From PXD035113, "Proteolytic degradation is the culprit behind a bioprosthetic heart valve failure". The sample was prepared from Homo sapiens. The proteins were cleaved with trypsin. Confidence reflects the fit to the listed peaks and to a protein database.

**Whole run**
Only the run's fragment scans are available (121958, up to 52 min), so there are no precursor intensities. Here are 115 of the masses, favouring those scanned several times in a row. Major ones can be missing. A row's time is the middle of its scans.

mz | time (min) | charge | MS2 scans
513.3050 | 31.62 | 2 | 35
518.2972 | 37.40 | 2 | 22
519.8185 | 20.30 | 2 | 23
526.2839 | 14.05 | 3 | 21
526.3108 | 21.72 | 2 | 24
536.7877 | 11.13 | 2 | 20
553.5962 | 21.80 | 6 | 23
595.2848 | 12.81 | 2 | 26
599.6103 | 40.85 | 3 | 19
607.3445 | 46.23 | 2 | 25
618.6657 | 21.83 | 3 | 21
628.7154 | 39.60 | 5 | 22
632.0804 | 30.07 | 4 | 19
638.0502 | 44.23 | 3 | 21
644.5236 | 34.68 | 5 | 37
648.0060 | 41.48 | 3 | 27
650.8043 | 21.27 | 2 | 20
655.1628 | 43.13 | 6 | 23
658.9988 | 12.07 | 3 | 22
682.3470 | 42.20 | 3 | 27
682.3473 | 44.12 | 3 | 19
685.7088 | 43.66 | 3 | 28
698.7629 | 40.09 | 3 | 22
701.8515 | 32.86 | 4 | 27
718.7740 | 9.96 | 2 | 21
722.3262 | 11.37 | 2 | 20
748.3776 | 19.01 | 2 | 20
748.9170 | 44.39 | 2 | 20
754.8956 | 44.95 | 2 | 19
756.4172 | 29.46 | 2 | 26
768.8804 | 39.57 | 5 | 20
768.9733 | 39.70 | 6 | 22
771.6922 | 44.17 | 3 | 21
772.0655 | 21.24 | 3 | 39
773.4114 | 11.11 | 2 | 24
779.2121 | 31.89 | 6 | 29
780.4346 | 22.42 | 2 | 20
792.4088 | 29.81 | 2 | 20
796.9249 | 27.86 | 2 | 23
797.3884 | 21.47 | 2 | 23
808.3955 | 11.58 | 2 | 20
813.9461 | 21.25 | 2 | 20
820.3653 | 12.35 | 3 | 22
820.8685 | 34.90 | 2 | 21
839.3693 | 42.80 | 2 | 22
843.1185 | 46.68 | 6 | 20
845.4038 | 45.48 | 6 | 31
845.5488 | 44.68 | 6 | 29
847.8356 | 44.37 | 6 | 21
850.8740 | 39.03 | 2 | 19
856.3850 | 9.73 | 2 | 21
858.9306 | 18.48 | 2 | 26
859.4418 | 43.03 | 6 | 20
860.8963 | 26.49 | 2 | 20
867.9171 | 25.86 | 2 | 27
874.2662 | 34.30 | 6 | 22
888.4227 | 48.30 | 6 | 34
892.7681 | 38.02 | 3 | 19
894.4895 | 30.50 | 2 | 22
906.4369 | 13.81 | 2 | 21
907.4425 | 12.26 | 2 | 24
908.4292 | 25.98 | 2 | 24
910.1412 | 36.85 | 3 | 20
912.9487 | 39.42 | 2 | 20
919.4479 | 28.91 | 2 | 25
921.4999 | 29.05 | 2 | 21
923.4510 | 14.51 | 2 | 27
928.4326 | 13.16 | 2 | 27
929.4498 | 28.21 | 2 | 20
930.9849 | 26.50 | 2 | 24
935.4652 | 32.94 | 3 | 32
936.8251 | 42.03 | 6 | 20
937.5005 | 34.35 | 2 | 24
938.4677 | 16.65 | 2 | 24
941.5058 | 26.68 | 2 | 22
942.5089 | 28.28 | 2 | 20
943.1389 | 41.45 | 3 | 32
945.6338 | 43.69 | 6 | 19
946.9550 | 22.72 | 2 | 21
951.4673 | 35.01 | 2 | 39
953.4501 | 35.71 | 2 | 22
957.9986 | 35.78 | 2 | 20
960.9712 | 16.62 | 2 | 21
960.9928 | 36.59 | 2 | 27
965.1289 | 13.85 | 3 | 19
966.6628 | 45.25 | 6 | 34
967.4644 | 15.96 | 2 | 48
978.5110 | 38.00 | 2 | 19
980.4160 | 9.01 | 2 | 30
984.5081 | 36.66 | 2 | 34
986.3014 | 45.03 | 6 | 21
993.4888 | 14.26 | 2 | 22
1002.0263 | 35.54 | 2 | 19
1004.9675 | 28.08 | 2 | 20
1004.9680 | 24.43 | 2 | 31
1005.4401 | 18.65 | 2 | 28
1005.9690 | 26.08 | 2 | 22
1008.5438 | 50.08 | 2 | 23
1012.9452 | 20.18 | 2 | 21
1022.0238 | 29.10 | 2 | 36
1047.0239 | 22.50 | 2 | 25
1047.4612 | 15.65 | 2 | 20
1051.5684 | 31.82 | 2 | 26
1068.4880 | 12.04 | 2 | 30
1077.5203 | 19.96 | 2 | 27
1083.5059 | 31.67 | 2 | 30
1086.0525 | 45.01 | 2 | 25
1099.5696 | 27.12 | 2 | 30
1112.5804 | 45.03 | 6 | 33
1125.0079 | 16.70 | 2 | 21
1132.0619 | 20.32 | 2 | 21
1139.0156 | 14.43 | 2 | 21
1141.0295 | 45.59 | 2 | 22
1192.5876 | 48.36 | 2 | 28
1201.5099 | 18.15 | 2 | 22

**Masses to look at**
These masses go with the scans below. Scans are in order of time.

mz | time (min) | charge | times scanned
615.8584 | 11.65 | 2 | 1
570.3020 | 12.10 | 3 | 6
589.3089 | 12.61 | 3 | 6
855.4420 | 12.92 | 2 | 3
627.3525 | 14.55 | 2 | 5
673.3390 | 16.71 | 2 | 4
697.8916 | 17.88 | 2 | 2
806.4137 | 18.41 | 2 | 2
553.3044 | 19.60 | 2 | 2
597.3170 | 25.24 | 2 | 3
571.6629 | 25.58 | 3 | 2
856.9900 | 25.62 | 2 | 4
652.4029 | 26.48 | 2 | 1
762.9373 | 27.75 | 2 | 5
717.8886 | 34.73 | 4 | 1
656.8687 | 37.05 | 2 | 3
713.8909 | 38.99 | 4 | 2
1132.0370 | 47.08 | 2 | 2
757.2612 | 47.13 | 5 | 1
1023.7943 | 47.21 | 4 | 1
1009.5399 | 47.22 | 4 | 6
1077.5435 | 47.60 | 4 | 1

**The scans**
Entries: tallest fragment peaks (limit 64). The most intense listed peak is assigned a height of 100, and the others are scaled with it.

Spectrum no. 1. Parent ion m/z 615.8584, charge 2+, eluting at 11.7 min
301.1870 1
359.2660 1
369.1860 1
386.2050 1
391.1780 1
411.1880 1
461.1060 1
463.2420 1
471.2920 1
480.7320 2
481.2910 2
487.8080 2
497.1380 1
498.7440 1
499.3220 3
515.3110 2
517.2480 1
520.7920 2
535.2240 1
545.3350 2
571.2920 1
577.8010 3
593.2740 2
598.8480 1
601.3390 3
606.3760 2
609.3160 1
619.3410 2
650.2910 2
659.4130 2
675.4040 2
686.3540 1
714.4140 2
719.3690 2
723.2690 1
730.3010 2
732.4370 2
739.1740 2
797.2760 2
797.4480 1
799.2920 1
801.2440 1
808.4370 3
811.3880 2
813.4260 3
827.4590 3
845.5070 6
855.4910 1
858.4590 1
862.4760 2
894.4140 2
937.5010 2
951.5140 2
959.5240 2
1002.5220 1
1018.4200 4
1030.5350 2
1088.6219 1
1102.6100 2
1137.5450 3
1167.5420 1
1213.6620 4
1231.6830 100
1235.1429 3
Ion assignments: 359.27 = y3 | 675.40 = y6 | 732.44 = y7 | 845.51 = y8 | 1088.62 = y10 | 386.21 = b4 | 714.41 = y7-H2O
Match: AADKLGSTQIVK
Match probability: 90%

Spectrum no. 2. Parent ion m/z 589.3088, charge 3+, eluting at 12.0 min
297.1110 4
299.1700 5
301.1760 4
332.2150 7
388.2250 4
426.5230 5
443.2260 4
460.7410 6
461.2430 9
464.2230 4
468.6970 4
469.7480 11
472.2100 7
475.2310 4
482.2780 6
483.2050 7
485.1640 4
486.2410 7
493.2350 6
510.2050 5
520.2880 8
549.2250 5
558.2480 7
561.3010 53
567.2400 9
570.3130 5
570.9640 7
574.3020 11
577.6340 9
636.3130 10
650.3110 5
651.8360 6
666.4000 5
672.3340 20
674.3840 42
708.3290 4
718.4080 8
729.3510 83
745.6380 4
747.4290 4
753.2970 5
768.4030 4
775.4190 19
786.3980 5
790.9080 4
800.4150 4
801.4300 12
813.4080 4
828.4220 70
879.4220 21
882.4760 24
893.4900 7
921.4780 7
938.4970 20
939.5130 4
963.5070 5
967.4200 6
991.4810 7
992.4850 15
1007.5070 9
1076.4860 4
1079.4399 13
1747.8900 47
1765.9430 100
Ion assignments: 561.30 = y4 | 674.38 = y5 | 775.42 = y6 | 388.23 = y6^2 | 938.50 = y7 | 469.75 = y7^2 | 672.33 = b6 | 729.35 = b7 | 828.42 = b8 | 991.48 = b9 | 921.48 = y7-NH3 | 460.74 = y7-H2O^2 | 461.24 = y7-NH3^2 | 482.28 = b4-H2O
Match: LRTEGDGVYTLNDK[+57.0215]K
Match probability: 25%
Also possible: LRTEGDGVYTLND[+57.0215]KK (15%); another sequence or form (60%)

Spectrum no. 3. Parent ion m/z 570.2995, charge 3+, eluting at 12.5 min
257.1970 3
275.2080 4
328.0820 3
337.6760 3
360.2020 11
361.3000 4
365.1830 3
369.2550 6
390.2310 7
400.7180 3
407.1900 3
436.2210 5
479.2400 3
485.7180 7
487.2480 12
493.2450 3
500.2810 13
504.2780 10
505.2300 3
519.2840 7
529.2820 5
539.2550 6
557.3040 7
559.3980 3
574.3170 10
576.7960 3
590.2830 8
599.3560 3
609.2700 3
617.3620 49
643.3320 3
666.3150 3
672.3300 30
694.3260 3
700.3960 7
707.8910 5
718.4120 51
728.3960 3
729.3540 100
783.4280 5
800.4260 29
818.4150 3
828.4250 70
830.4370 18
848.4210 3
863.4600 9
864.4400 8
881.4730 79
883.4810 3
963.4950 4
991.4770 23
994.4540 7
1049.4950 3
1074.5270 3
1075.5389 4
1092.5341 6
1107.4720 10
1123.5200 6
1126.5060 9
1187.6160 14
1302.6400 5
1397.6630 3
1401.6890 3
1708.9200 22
Ion assignments: 275.21 = y2 | 390.23 = y3 | 504.28 = y4 | 617.36 = y5 | 718.41 = y6 | 881.47 = y7 | 519.28 = y9^2 | 576.80 = y10^2 | 500.28 = b4 | 557.30 = b5 | 672.33 = b6 | 729.35 = b7 | 365.18 = b7^2 | 828.43 = b8 | 991.48 = b9 | 1092.53 = b10 | 257.20 = y2-H2O | 487.25 = y4-NH3 | 599.36 = y5-H2O | 700.40 = y6-H2O | 863.46 = y7-H2O | 864.44 = y7-NH3 | 1074.53 = b10-H2O | 1187.62 = b11-H2O | 1302.64 = b12-NH3 | 800.43 = a8 | 963.50 = a9 | 1075.54 = b10-H2O iso1
Match: LRTEGDGVYTLNDKK
Match probability: 99%

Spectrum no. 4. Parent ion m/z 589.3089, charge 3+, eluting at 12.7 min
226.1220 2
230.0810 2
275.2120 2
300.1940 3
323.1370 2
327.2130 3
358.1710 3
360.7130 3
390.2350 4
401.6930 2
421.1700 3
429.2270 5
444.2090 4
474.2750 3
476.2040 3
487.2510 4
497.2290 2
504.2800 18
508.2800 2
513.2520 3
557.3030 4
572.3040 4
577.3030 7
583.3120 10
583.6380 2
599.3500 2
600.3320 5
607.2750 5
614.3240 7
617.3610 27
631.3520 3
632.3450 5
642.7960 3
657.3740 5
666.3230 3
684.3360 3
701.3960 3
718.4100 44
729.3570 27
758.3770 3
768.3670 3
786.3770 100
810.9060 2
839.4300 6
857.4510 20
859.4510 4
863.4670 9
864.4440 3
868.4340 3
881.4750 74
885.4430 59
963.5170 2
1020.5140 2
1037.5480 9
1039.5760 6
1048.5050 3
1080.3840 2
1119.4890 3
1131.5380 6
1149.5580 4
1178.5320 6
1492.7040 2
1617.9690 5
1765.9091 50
Relative to scan 3, the neutral mass is about 57.03 Da heavier. The peaks in common include scan 3's y2, y3, y4, y5, y6 and y7. Shifted by that mass: scan 3's b4 to 557.30, b5 to 614.32, b6 to 729.36, b7 to 786.38, b8 to 885.44.
Ion assignments: 275.21 = y2 | 390.24 = y3 | 504.28 = y4 | 617.36 = y5 | 718.41 = y6 | 881.48 = y7 | 1037.55 = y9 | 327.21 = b2 | 557.30 = b4 | 614.32 = b5 | 729.36 = b6 | 786.38 = b7 | 885.44 = b8 | 1048.51 = b9 | 1149.56 = b10 | 487.25 = y4-NH3 | 599.35 = y5-H2O | 600.33 = y5-NH3 | 701.40 = y6-NH3 | 863.47 = y7-H2O | 864.44 = y7-NH3 | 963.52 = y8-NH3 | 768.37 = b7-H2O | 1131.54 = b10-H2O | 758.38 = a7 | 857.45 = a8 | 1020.51 = a9 | 583.31 = precursor-H2O^3 | 583.64 = precursor-NH3^3 | 1765.91 = precursor | 358.17 = internal-NDK | 444.21 = internal-TLND
Match: [+57.0215]-LRTEGDGVYTLNDKK
Match probability: 70%
Also possible: another sequence or form (30%)

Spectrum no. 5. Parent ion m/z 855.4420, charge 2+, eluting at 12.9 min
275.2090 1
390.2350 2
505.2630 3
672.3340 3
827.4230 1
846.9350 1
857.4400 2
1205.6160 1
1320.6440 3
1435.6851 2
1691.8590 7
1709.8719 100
Against scan 3, the neutral mass is about 0.99 Da heavier. Shared peaks include scan 3's b6, y2 and y3. Shifted by that mass: scan 3's y4 to 505.26.
Ion assignments: 275.21 = y2 | 390.24 = y3 | 505.26 = y4 | 672.33 = b6 | 1205.62 = b11 | 1320.64 = b12 | 1435.69 = b13 | 846.94 = precursor-NH3^2 | 1709.87 = precursor
Match: LRTEGDGVYTLN[+0.9840]DKK
Match probability: 90%

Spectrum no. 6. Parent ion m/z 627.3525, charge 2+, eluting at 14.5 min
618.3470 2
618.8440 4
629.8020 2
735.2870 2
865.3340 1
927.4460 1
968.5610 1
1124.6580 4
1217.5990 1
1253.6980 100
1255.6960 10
Ion assignments: 968.56 = y9 | 1124.66 = y10 | 618.35 = precursor-H2O^2 | 618.84 = precursor-NH3^2 | 1253.70 = precursor
Match: ERLGPLVEQGR
Match probability: 60%
Also possible: another sequence or form (40%)

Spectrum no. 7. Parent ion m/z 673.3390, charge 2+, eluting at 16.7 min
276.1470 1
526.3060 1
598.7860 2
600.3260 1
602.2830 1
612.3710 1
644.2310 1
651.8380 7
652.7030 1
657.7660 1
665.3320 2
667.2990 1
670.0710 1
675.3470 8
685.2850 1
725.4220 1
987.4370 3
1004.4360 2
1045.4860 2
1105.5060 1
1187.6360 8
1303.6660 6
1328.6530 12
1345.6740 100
Ion assignments: 1187.64 = y10 | 987.44 = b8 | 1345.67 = precursor
Match: [+43.0058]-DRVVEESELAR
Match probability: 30%
Also possible: another sequence or form (70%)

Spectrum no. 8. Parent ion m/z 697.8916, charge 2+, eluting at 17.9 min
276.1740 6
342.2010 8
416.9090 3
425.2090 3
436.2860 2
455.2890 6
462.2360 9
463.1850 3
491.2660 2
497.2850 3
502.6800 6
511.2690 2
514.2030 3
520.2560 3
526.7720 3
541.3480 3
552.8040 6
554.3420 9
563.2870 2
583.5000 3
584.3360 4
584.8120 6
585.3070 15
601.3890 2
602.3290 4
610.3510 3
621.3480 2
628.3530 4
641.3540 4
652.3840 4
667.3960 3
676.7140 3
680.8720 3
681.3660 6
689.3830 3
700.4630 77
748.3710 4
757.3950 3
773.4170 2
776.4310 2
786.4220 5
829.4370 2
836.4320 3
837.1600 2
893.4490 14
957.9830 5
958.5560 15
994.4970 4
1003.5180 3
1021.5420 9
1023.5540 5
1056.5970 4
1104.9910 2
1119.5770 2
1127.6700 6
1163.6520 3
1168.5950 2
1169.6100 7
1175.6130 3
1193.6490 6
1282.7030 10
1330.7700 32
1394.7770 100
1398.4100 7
Ion assignments: 836.43 = y8 | 893.45 = y9 | 1168.60 = y11 | 584.81 = y11^2 | 641.35 = y12^2 | 1021.54 = b9 | 511.27 = b9^2 | 541.35 = b5-H2O | 1003.52 = b9-H2O | 689.38 = precursor-NH3^2 | 1394.78 = precursor
Match: LLFKGSEM[+15.9949]VVAGK
Match probability: 90%

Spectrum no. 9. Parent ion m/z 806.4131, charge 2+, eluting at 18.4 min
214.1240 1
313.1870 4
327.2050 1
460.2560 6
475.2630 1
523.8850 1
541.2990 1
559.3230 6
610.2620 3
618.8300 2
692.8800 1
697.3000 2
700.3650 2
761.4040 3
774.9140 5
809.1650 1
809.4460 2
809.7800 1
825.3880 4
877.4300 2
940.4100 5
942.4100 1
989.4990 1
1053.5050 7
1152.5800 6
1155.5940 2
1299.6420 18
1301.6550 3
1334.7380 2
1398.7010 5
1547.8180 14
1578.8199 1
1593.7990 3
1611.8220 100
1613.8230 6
Ion assignments: 610.26 = y6 | 697.30 = y7 | 825.39 = y8 | 940.41 = y9 | 1053.51 = y10 | 1152.58 = y11 | 1299.64 = y12 | 1398.70 = y13 | 313.19 = b3 | 460.26 = b4 | 559.32 = b5 | 989.50 = y10-CH4SO | 1611.82 = precursor
Match: NVVFVIDKSGSM[+15.9949]SGR
Match probability: 99%

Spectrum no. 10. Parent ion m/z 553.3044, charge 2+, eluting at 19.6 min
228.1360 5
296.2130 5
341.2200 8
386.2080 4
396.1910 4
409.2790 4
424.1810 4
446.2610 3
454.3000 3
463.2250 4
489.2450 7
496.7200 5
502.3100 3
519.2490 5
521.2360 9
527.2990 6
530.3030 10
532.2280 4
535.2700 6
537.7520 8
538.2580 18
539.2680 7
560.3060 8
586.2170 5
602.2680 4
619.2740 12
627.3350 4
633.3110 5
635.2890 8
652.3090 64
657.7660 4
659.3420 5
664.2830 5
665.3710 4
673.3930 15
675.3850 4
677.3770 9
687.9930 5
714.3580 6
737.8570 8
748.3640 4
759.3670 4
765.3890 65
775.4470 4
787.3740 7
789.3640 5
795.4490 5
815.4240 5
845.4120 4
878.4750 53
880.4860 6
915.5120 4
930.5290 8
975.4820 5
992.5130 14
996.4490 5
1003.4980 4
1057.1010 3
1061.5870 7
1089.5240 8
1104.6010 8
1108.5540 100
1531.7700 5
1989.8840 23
Ion assignments: 538.26 = y4 | 652.31 = y5 | 765.39 = y6 | 878.48 = y7 | 992.51 = y8 | 228.14 = b2 | 341.22 = b3 | 454.30 = b4 | 521.24 = y4-NH3 | 635.29 = y5-NH3 | 748.36 = y6-NH3 | 975.48 = y8-NH3 | 665.37 = b6-NH3
Match: LNILNNNYK
Match probability: 99%

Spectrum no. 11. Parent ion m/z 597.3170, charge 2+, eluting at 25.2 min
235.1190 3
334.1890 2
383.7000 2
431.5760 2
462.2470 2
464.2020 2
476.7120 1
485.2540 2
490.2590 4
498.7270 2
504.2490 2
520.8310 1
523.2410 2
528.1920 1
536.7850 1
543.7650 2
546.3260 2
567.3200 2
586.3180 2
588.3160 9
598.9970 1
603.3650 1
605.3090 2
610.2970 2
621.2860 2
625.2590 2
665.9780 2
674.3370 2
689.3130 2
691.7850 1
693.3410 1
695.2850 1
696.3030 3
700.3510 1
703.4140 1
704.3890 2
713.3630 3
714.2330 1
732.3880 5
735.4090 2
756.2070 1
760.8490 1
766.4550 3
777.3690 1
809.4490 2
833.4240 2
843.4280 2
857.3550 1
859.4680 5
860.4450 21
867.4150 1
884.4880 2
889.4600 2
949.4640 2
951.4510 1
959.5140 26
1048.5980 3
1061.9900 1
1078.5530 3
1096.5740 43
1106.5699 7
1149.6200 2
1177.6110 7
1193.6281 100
Ion assignments: 490.26 = y4 | 732.39 = y6 | 860.45 = y7 | 959.51 = y8 | 1096.57 = y9 | 235.12 = b2 | 334.19 = b3 | 462.25 = b4 | 833.42 = b7 | 586.32 = y5-NH3 | 843.43 = y7-NH3 | 1078.55 = y9-H2O | 588.32 = precursor-H2O^2 | 1193.63 = precursor
Match: PHVQEIEVSR
Match probability: 99%

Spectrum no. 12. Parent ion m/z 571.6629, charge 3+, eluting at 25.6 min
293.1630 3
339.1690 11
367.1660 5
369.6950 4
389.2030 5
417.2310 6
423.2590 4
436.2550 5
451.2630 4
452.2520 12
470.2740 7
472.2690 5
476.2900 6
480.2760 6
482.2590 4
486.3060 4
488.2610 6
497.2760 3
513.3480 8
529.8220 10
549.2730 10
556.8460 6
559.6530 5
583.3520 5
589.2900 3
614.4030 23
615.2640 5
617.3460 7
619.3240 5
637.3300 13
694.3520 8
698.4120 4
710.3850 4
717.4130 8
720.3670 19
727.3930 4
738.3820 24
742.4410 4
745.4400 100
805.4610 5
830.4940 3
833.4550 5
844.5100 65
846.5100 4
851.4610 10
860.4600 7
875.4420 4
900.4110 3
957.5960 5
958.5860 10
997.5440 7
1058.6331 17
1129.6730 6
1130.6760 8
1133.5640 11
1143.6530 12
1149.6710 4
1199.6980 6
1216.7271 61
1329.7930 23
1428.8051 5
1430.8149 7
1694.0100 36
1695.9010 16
Ion assignments: 513.35 = y4 | 614.40 = y5 | 745.44 = y6 | 844.51 = y7 | 957.60 = y8 | 1058.63 = y9 | 529.82 = y9^2 | 1129.67 = y10 | 1216.73 = y11 | 1329.79 = y12 | 476.29 = y13^3 | 742.44 = y14^2 | 497.28 = b5 | 727.39 = b14^2 | 1199.70 = y11-NH3 | 367.17 = b4-NH3 | 637.33 = b7-H2O | 738.38 = b8-H2O | 851.46 = b9-H2O | 1130.68 = y10 iso1
Match: QTGPISATLVMTRPIK
Match probability: 99%

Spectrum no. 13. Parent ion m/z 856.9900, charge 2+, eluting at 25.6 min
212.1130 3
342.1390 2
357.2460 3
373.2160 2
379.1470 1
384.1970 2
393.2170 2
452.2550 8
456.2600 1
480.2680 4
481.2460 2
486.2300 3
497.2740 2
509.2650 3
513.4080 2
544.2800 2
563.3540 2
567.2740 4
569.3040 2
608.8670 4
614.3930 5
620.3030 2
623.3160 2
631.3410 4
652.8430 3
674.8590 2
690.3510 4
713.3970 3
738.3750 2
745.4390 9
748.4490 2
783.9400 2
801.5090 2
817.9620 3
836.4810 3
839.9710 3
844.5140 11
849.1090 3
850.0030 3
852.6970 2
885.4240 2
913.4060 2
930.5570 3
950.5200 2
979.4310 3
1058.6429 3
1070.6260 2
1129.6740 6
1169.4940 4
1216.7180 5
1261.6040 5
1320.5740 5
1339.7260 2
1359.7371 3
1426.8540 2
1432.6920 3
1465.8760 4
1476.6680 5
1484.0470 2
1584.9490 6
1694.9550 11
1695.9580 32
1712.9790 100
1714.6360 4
Same neutral mass as scan 12, in a different charge state and at about the same time. Recurring here: scan 12's b5, y5, y6, y7, y9, y10 and y11.
Ion assignments: 357.25 = y3 | 614.39 = y5 | 745.44 = y6 | 844.51 = y7 | 1058.64 = y9 | 1129.67 = y10 | 1216.72 = y11 | 608.87 = y11^2 | 1426.85 = y13 | 497.27 = b5 | 783.94 = b15^2 | 1465.88 = y14-H2O | 567.27 = b6-NH3 | 738.38 = b8-H2O | 950.52 = b10-H2O | 1339.73 = b13-NH3 | 1712.98 = precursor
Match: QTGPISATLVMTRPIK
Match probability: 99%

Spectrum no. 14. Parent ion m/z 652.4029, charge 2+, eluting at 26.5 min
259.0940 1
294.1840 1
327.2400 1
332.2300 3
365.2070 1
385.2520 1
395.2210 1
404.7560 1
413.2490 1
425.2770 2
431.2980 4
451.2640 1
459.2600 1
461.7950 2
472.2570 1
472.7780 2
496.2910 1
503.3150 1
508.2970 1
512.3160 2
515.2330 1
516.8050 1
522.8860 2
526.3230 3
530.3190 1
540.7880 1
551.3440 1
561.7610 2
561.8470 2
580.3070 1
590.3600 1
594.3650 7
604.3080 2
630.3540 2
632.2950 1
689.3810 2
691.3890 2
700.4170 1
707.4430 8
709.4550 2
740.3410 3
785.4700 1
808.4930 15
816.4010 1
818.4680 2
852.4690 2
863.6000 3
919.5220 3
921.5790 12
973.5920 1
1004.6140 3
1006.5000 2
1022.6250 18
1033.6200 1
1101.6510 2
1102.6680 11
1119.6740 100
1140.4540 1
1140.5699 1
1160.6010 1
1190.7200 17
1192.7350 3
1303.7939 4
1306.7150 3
Ion assignments: 332.23 = y3 | 431.30 = y4 | 594.37 = y5 | 707.44 = y6 | 808.49 = y7 | 404.76 = y7^2 | 921.58 = y8 | 1022.63 = y9 | 1119.67 = y10 | 1190.72 = y11 | 1004.61 = y9-H2O | 1102.67 = y10-NH3 | 551.34 = y10-H2O^2 | 1303.79 = precursor | 526.32 = internal-PTLTL
Match: IAPTLTLYVGKK
Match probability: 99%

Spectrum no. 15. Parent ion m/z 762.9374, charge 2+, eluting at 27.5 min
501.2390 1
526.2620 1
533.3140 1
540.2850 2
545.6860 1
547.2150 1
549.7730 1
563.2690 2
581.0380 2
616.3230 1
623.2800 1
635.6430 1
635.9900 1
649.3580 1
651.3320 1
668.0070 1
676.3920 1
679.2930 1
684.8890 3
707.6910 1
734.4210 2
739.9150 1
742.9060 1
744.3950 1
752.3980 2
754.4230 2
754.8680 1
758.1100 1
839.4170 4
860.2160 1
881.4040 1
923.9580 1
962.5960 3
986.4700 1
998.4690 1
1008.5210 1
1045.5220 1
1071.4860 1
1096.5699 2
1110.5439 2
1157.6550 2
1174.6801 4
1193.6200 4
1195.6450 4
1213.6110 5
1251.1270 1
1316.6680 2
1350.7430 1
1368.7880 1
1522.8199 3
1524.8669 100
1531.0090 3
Ion assignments: 962.60 = y8 | 1174.68 = y10 | 1368.79 = y11 | 684.89 = y11^2 | 563.27 = b4 | 1350.74 = b11 | 1157.66 = y10-NH3 | 754.42 = precursor-NH3^2 | 1524.87 = precursor
Match: RH[+57.0215]PDYSVVLLLR
Match probability: 30%
Also possible: [+57.0215]-RHPDYSVVLLLR (5%); another sequence or form (65%)

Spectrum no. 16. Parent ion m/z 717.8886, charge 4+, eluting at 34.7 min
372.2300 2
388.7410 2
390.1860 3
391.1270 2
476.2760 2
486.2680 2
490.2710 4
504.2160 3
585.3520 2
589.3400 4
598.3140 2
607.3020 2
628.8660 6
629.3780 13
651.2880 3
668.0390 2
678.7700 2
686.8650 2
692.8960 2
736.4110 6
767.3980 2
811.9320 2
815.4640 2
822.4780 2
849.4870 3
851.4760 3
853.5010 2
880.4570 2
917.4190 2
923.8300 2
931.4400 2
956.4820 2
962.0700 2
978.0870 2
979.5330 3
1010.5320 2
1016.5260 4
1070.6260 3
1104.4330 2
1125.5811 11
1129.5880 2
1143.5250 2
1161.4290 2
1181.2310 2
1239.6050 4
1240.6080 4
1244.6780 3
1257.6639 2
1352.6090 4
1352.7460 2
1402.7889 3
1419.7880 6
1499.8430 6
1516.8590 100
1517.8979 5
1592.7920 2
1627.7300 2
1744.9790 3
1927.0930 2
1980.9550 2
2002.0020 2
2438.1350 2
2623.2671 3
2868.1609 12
Ion assignments: 815.46 = y7 | 1070.63 = y9 | 585.35 = y10^2 | 628.87 = y11^2 | 1419.79 = y12 | 1516.86 = y13 | 1010.53 = y17^2 | 923.83 = y23^3 | 490.27 = b4 | 589.34 = b5 | 736.41 = b6 | 849.49 = b7 | 1125.58 = b9 | 1239.61 = b10 | 1402.79 = y12-NH3 | 1499.84 = y13-NH3 | 391.13 = internal-EM[+15.9949]N | 504.22 = internal-LEM[+15.9949]N | 1240.61 = b10 iso1
Match: VFKDVFLEM[+15.9949]NIPYSVVRGEQIQLK
Match probability: 99%

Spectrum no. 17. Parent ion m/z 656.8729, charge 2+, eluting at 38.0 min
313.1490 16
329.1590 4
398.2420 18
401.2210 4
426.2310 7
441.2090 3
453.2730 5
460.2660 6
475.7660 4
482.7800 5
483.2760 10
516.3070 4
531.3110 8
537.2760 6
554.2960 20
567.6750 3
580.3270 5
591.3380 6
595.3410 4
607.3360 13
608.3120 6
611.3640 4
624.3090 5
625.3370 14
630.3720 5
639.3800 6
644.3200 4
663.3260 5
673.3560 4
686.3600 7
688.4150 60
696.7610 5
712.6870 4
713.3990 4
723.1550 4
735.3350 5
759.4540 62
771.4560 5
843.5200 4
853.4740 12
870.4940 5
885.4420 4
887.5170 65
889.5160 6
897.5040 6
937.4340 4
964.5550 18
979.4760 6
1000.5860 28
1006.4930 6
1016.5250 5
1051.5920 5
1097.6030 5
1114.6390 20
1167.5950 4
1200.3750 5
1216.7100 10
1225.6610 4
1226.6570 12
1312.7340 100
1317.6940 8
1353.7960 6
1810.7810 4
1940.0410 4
Ion assignments: 688.42 = y6 | 759.45 = y7 | 887.52 = y8 | 1000.59 = y9 | 1114.64 = y10 | 313.15 = b3 | 426.23 = b4 | 554.30 = b5 | 625.34 = b6 | 870.49 = y8-NH3 | 1097.60 = y10-NH3 | 537.28 = b5-NH3 | 608.31 = b6-NH3 | 398.24 = a4 | 1312.73 = precursor
Match: PTNIQAPAVVFR
Match probability: 90%

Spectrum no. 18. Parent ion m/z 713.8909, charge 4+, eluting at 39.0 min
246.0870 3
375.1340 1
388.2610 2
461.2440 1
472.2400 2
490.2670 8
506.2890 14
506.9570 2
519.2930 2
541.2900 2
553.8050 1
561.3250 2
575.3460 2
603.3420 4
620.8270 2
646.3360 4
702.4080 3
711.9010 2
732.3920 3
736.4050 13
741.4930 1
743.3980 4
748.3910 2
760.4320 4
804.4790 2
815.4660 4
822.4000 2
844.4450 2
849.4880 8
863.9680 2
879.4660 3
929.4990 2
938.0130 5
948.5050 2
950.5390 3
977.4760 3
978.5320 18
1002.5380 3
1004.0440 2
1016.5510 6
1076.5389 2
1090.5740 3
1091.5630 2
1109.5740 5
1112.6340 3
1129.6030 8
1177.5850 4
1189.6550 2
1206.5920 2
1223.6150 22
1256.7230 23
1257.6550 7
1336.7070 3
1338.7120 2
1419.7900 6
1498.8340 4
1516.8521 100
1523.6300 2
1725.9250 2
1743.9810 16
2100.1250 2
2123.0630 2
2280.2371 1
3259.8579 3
Compared with scan 16, this peptide measures about 15.99 Da lighter. The peaks in common include scan 16's b4, b6, b7, y7, y12 and y13. Shifted by that mass, divided by the ion's charge: that scan's b9 to 1109.57, b10 to 1223.62, y17^2 to 1002.54.
Ion assignments: 388.26 = y3 | 815.47 = y7 | 1419.79 = y12 | 1516.85 = y13 | 506.29 = y13^3 | 1743.98 = y15 | 938.01 = y16^2 | 1002.54 = y17^2 | 490.27 = b4 | 736.41 = b6 | 849.49 = b7 | 978.53 = b8 | 1109.57 = b9 | 1223.62 = b10 | 1336.71 = b11 | 1498.83 = y13-H2O | 929.50 = y16-NH3^2 | 2100.13 = y18-NH3 | 1091.56 = b9-H2O | 1206.59 = b10-NH3 | 950.54 = a8 | 375.13 = internal-EMN | 461.24 = internal-IPYS
Match: VFKDVFLEMNIPYSVVRGEQIQLK
Match probability: 90%

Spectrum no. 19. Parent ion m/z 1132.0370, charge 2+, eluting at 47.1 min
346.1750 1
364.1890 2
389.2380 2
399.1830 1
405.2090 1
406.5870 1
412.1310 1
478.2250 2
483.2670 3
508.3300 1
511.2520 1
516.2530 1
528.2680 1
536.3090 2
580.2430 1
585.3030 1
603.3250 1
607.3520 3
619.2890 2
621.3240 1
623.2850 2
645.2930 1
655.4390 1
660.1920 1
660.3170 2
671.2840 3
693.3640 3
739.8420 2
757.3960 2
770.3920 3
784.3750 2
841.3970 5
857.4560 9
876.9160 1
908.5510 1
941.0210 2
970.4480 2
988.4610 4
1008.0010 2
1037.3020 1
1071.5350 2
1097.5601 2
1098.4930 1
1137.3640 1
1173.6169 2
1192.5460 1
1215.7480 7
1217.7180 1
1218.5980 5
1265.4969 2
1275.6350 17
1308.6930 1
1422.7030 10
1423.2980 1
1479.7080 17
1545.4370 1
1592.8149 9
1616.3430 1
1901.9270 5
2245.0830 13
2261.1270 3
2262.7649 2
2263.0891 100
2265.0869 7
Ion assignments: 389.24 = y3 | 536.31 = y4 | 607.35 = y5 | 857.46 = y7 | 1071.54 = y9 | 1218.60 = y10 | 1275.64 = y11 | 1422.70 = y12 | 1479.71 = y13 | 1592.81 = y14 | 876.92 = y15^2 | 364.19 = b3 | 511.25 = b4 | 671.28 = b5 | 784.38 = b6 | 841.40 = b7 | 988.46 = b8 | 1192.55 = b10 | 346.18 = b3-H2O | 970.45 = b8-H2O | 2263.09 = precursor
Match: YSLFC[+57.0215]LGFGFDVSYAFLEK
Match probability: 90%

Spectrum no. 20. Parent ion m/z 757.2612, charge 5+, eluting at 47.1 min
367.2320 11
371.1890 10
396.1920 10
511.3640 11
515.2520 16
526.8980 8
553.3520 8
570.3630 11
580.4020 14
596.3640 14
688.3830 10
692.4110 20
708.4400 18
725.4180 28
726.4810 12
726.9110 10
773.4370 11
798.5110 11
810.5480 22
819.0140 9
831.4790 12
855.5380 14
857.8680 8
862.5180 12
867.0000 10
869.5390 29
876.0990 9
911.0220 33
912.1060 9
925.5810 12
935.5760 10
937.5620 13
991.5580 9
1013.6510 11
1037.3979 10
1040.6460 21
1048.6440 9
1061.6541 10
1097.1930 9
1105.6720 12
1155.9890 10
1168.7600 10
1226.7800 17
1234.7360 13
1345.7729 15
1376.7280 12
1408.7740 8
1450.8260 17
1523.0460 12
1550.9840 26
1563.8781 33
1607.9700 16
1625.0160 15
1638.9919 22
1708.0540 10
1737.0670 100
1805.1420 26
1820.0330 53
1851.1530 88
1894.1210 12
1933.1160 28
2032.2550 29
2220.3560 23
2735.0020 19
Ion assignments: 708.44 = y6 | 935.58 = y8 | 1048.64 = y9 | 1105.67 = y10 | 1234.74 = y11 | 725.42 = y13^2 | 831.48 = y15^2 | 867.00 = y16^2 | 1820.03 = y17 | 1933.12 = y18 | 1040.65 = b9 | 1168.76 = b10 | 726.48 = b13^2 | 1550.98 = b14 | 1737.07 = b16 | 925.58 = b17^2 | 2220.36 = b21 | 1345.77 = y12-NH3 | 773.44 = y14-NH3^2 | 2032.26 = b19-H2O
Match: TEIKRILSVKGLLVGEILSAVLSQEGINILTHLPK
Match probability: 90%

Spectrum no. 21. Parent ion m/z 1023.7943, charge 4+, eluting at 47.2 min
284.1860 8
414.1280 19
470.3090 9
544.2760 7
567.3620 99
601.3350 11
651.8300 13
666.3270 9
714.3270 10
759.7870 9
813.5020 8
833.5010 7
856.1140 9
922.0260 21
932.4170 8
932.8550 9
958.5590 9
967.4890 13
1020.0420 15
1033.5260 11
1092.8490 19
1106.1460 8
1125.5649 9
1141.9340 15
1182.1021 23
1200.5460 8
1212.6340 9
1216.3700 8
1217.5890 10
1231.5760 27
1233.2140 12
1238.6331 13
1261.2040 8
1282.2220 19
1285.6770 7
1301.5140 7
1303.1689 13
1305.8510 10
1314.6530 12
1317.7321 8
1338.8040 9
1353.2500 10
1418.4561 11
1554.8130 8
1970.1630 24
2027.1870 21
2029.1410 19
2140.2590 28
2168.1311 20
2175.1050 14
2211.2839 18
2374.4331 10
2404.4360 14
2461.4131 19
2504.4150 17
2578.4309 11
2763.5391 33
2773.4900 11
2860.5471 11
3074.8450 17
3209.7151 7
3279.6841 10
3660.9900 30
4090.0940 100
Ion assignments: 470.31 = y4 | 567.36 = y5 | 284.19 = y5^2 | 813.50 = y7 | 922.03 = y15^2 | 2027.19 = y17 | 2140.26 = y18 | 2211.28 = y19 | 1106.15 = y19^2 | 2461.41 = y21 | 1231.58 = b10 | 1125.56 = b20^2 | 1182.10 = b21^2 | 1238.63 = b22^2 | 3279.68 = b28 | 932.42 = b16-H2O^2
Match: WEDPGKQLYNVEATSYALLALLQLK[+57.0215]DFDFVPPVVR
Match probability: 20%
Also possible: WEDPGKQLYNVEATSYALLALLQLKD[+57.0215]FDFVPPVVR (10%); WEDPGKQLYNVEATSYALLALLQLKDFD[+57.0215]FVPPVVR (10%); another sequence or form (60%)

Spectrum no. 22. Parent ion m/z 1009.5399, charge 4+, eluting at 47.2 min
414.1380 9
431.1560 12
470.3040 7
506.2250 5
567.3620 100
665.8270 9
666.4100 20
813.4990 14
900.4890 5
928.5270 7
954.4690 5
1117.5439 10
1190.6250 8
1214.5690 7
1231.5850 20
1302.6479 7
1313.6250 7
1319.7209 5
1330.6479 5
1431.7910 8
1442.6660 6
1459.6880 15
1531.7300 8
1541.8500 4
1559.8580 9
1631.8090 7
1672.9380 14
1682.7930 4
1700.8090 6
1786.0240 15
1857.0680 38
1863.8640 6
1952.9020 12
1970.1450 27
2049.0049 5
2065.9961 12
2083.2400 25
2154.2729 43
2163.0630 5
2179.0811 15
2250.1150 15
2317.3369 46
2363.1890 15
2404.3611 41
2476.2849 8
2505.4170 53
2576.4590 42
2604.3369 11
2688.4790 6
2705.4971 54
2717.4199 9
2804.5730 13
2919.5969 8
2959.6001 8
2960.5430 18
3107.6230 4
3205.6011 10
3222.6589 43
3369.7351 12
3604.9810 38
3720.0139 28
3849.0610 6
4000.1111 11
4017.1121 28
Ion assignments: 470.30 = y4 | 567.36 = y5 | 813.50 = y7 | 928.53 = y8 | 1190.63 = y10 | 1431.79 = y12 | 1559.86 = y13 | 1672.94 = y14 | 1786.02 = y15 | 1857.07 = y16 | 1970.15 = y17 | 2083.24 = y18 | 2154.27 = y19 | 2317.34 = y20 | 2404.36 = y21 | 2505.42 = y22 | 2576.46 = y23 | 2705.50 = y24 | 2804.57 = y25 | 3604.98 = y32 | 3720.01 = y33 | 3849.06 = y34 | 431.16 = b3 | 954.47 = b8 | 1117.54 = b9 | 1231.59 = b10 | 1330.65 = b11 | 665.83 = b11^2 | 1459.69 = b12 | 1952.90 = b17 | 2066.00 = b18 | 2179.08 = b19 | 2250.12 = b20 | 2363.19 = b21 | 2476.28 = b22 | 2604.34 = b23 | 2717.42 = b24 | 2960.54 = b26 | 3107.62 = b27 | 3222.66 = b28 | 3369.74 = b29 | 1541.85 = y13-H2O | 2688.48 = y24-NH3 | 1313.63 = b11-NH3 | 1442.67 = b12-NH3 | 1700.81 = b15-H2O | 1863.86 = b16-H2O | 3205.60 = b28-NH3 | 1302.65 = a11 | 506.23 = internal-YNVE
Match: WEDPGKQLYNVEATSYALLALLQLKDFDFVPPVVR
Match probability: 99%

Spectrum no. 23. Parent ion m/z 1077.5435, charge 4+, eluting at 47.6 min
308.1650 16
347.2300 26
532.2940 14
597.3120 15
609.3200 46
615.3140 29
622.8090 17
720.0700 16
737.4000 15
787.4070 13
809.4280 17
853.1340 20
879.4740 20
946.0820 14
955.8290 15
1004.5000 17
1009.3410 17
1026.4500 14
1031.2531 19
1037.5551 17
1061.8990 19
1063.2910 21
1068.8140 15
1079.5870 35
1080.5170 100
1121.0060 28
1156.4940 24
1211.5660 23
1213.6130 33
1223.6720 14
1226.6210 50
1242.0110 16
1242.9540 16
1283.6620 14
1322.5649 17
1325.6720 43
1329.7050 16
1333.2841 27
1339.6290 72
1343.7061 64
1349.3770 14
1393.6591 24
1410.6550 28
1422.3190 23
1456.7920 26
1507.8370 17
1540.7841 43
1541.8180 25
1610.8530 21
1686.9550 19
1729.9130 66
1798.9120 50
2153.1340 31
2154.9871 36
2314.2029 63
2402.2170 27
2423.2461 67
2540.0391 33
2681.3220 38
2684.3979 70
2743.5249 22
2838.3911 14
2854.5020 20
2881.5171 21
Ion assignments: nothing assigned
Match: no peptide assigned

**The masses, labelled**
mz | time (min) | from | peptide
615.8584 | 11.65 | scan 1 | AADKLGSTQIVK
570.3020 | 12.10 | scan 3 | LRTEGDGVYTLNDKK
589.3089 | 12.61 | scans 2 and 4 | [+57.0215]-LRTEGDGVYTLNDKK (uncertain)
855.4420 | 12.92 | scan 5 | LRTEGDGVYTLN[+0.9840]DKK
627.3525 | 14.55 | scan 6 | ERLGPLVEQGR (uncertain)
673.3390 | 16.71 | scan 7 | [+43.0058]-DRVVEESELAR (only a guess)
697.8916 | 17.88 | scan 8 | LLFKGSEM[+15.9949]VVAGK
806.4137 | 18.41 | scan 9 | NVVFVIDKSGSM[+15.9949]SGR
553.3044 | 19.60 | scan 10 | LNILNNNYK
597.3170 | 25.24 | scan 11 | PHVQEIEVSR
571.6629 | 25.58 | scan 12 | QTGPISATLVMTRPIK
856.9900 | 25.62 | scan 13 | QTGPISATLVMTRPIK
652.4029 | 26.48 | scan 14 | IAPTLTLYVGKK
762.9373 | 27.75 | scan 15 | RH[+57.0215]PDYSVVLLLR (only a guess)
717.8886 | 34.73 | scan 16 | VFKDVFLEM[+15.9949]NIPYSVVRGEQIQLK
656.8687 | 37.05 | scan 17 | PTNIQAPAVVFR
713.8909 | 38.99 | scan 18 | VFKDVFLEMNIPYSVVRGEQIQLK
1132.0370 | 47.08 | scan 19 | YSLFC[+57.0215]LGFGFDVSYAFLEK
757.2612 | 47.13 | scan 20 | TEIKRILSVKGLLVGEILSAVLSQEGINILTHLPK
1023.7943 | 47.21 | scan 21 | WEDPGKQLYNVEATSYALLALLQLK[+57.0215]DFDFVPPVVR (only a guess)
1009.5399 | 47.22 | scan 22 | WEDPGKQLYNVEATSYALLALLQLKDFDFVPPVVR
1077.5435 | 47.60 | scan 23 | no label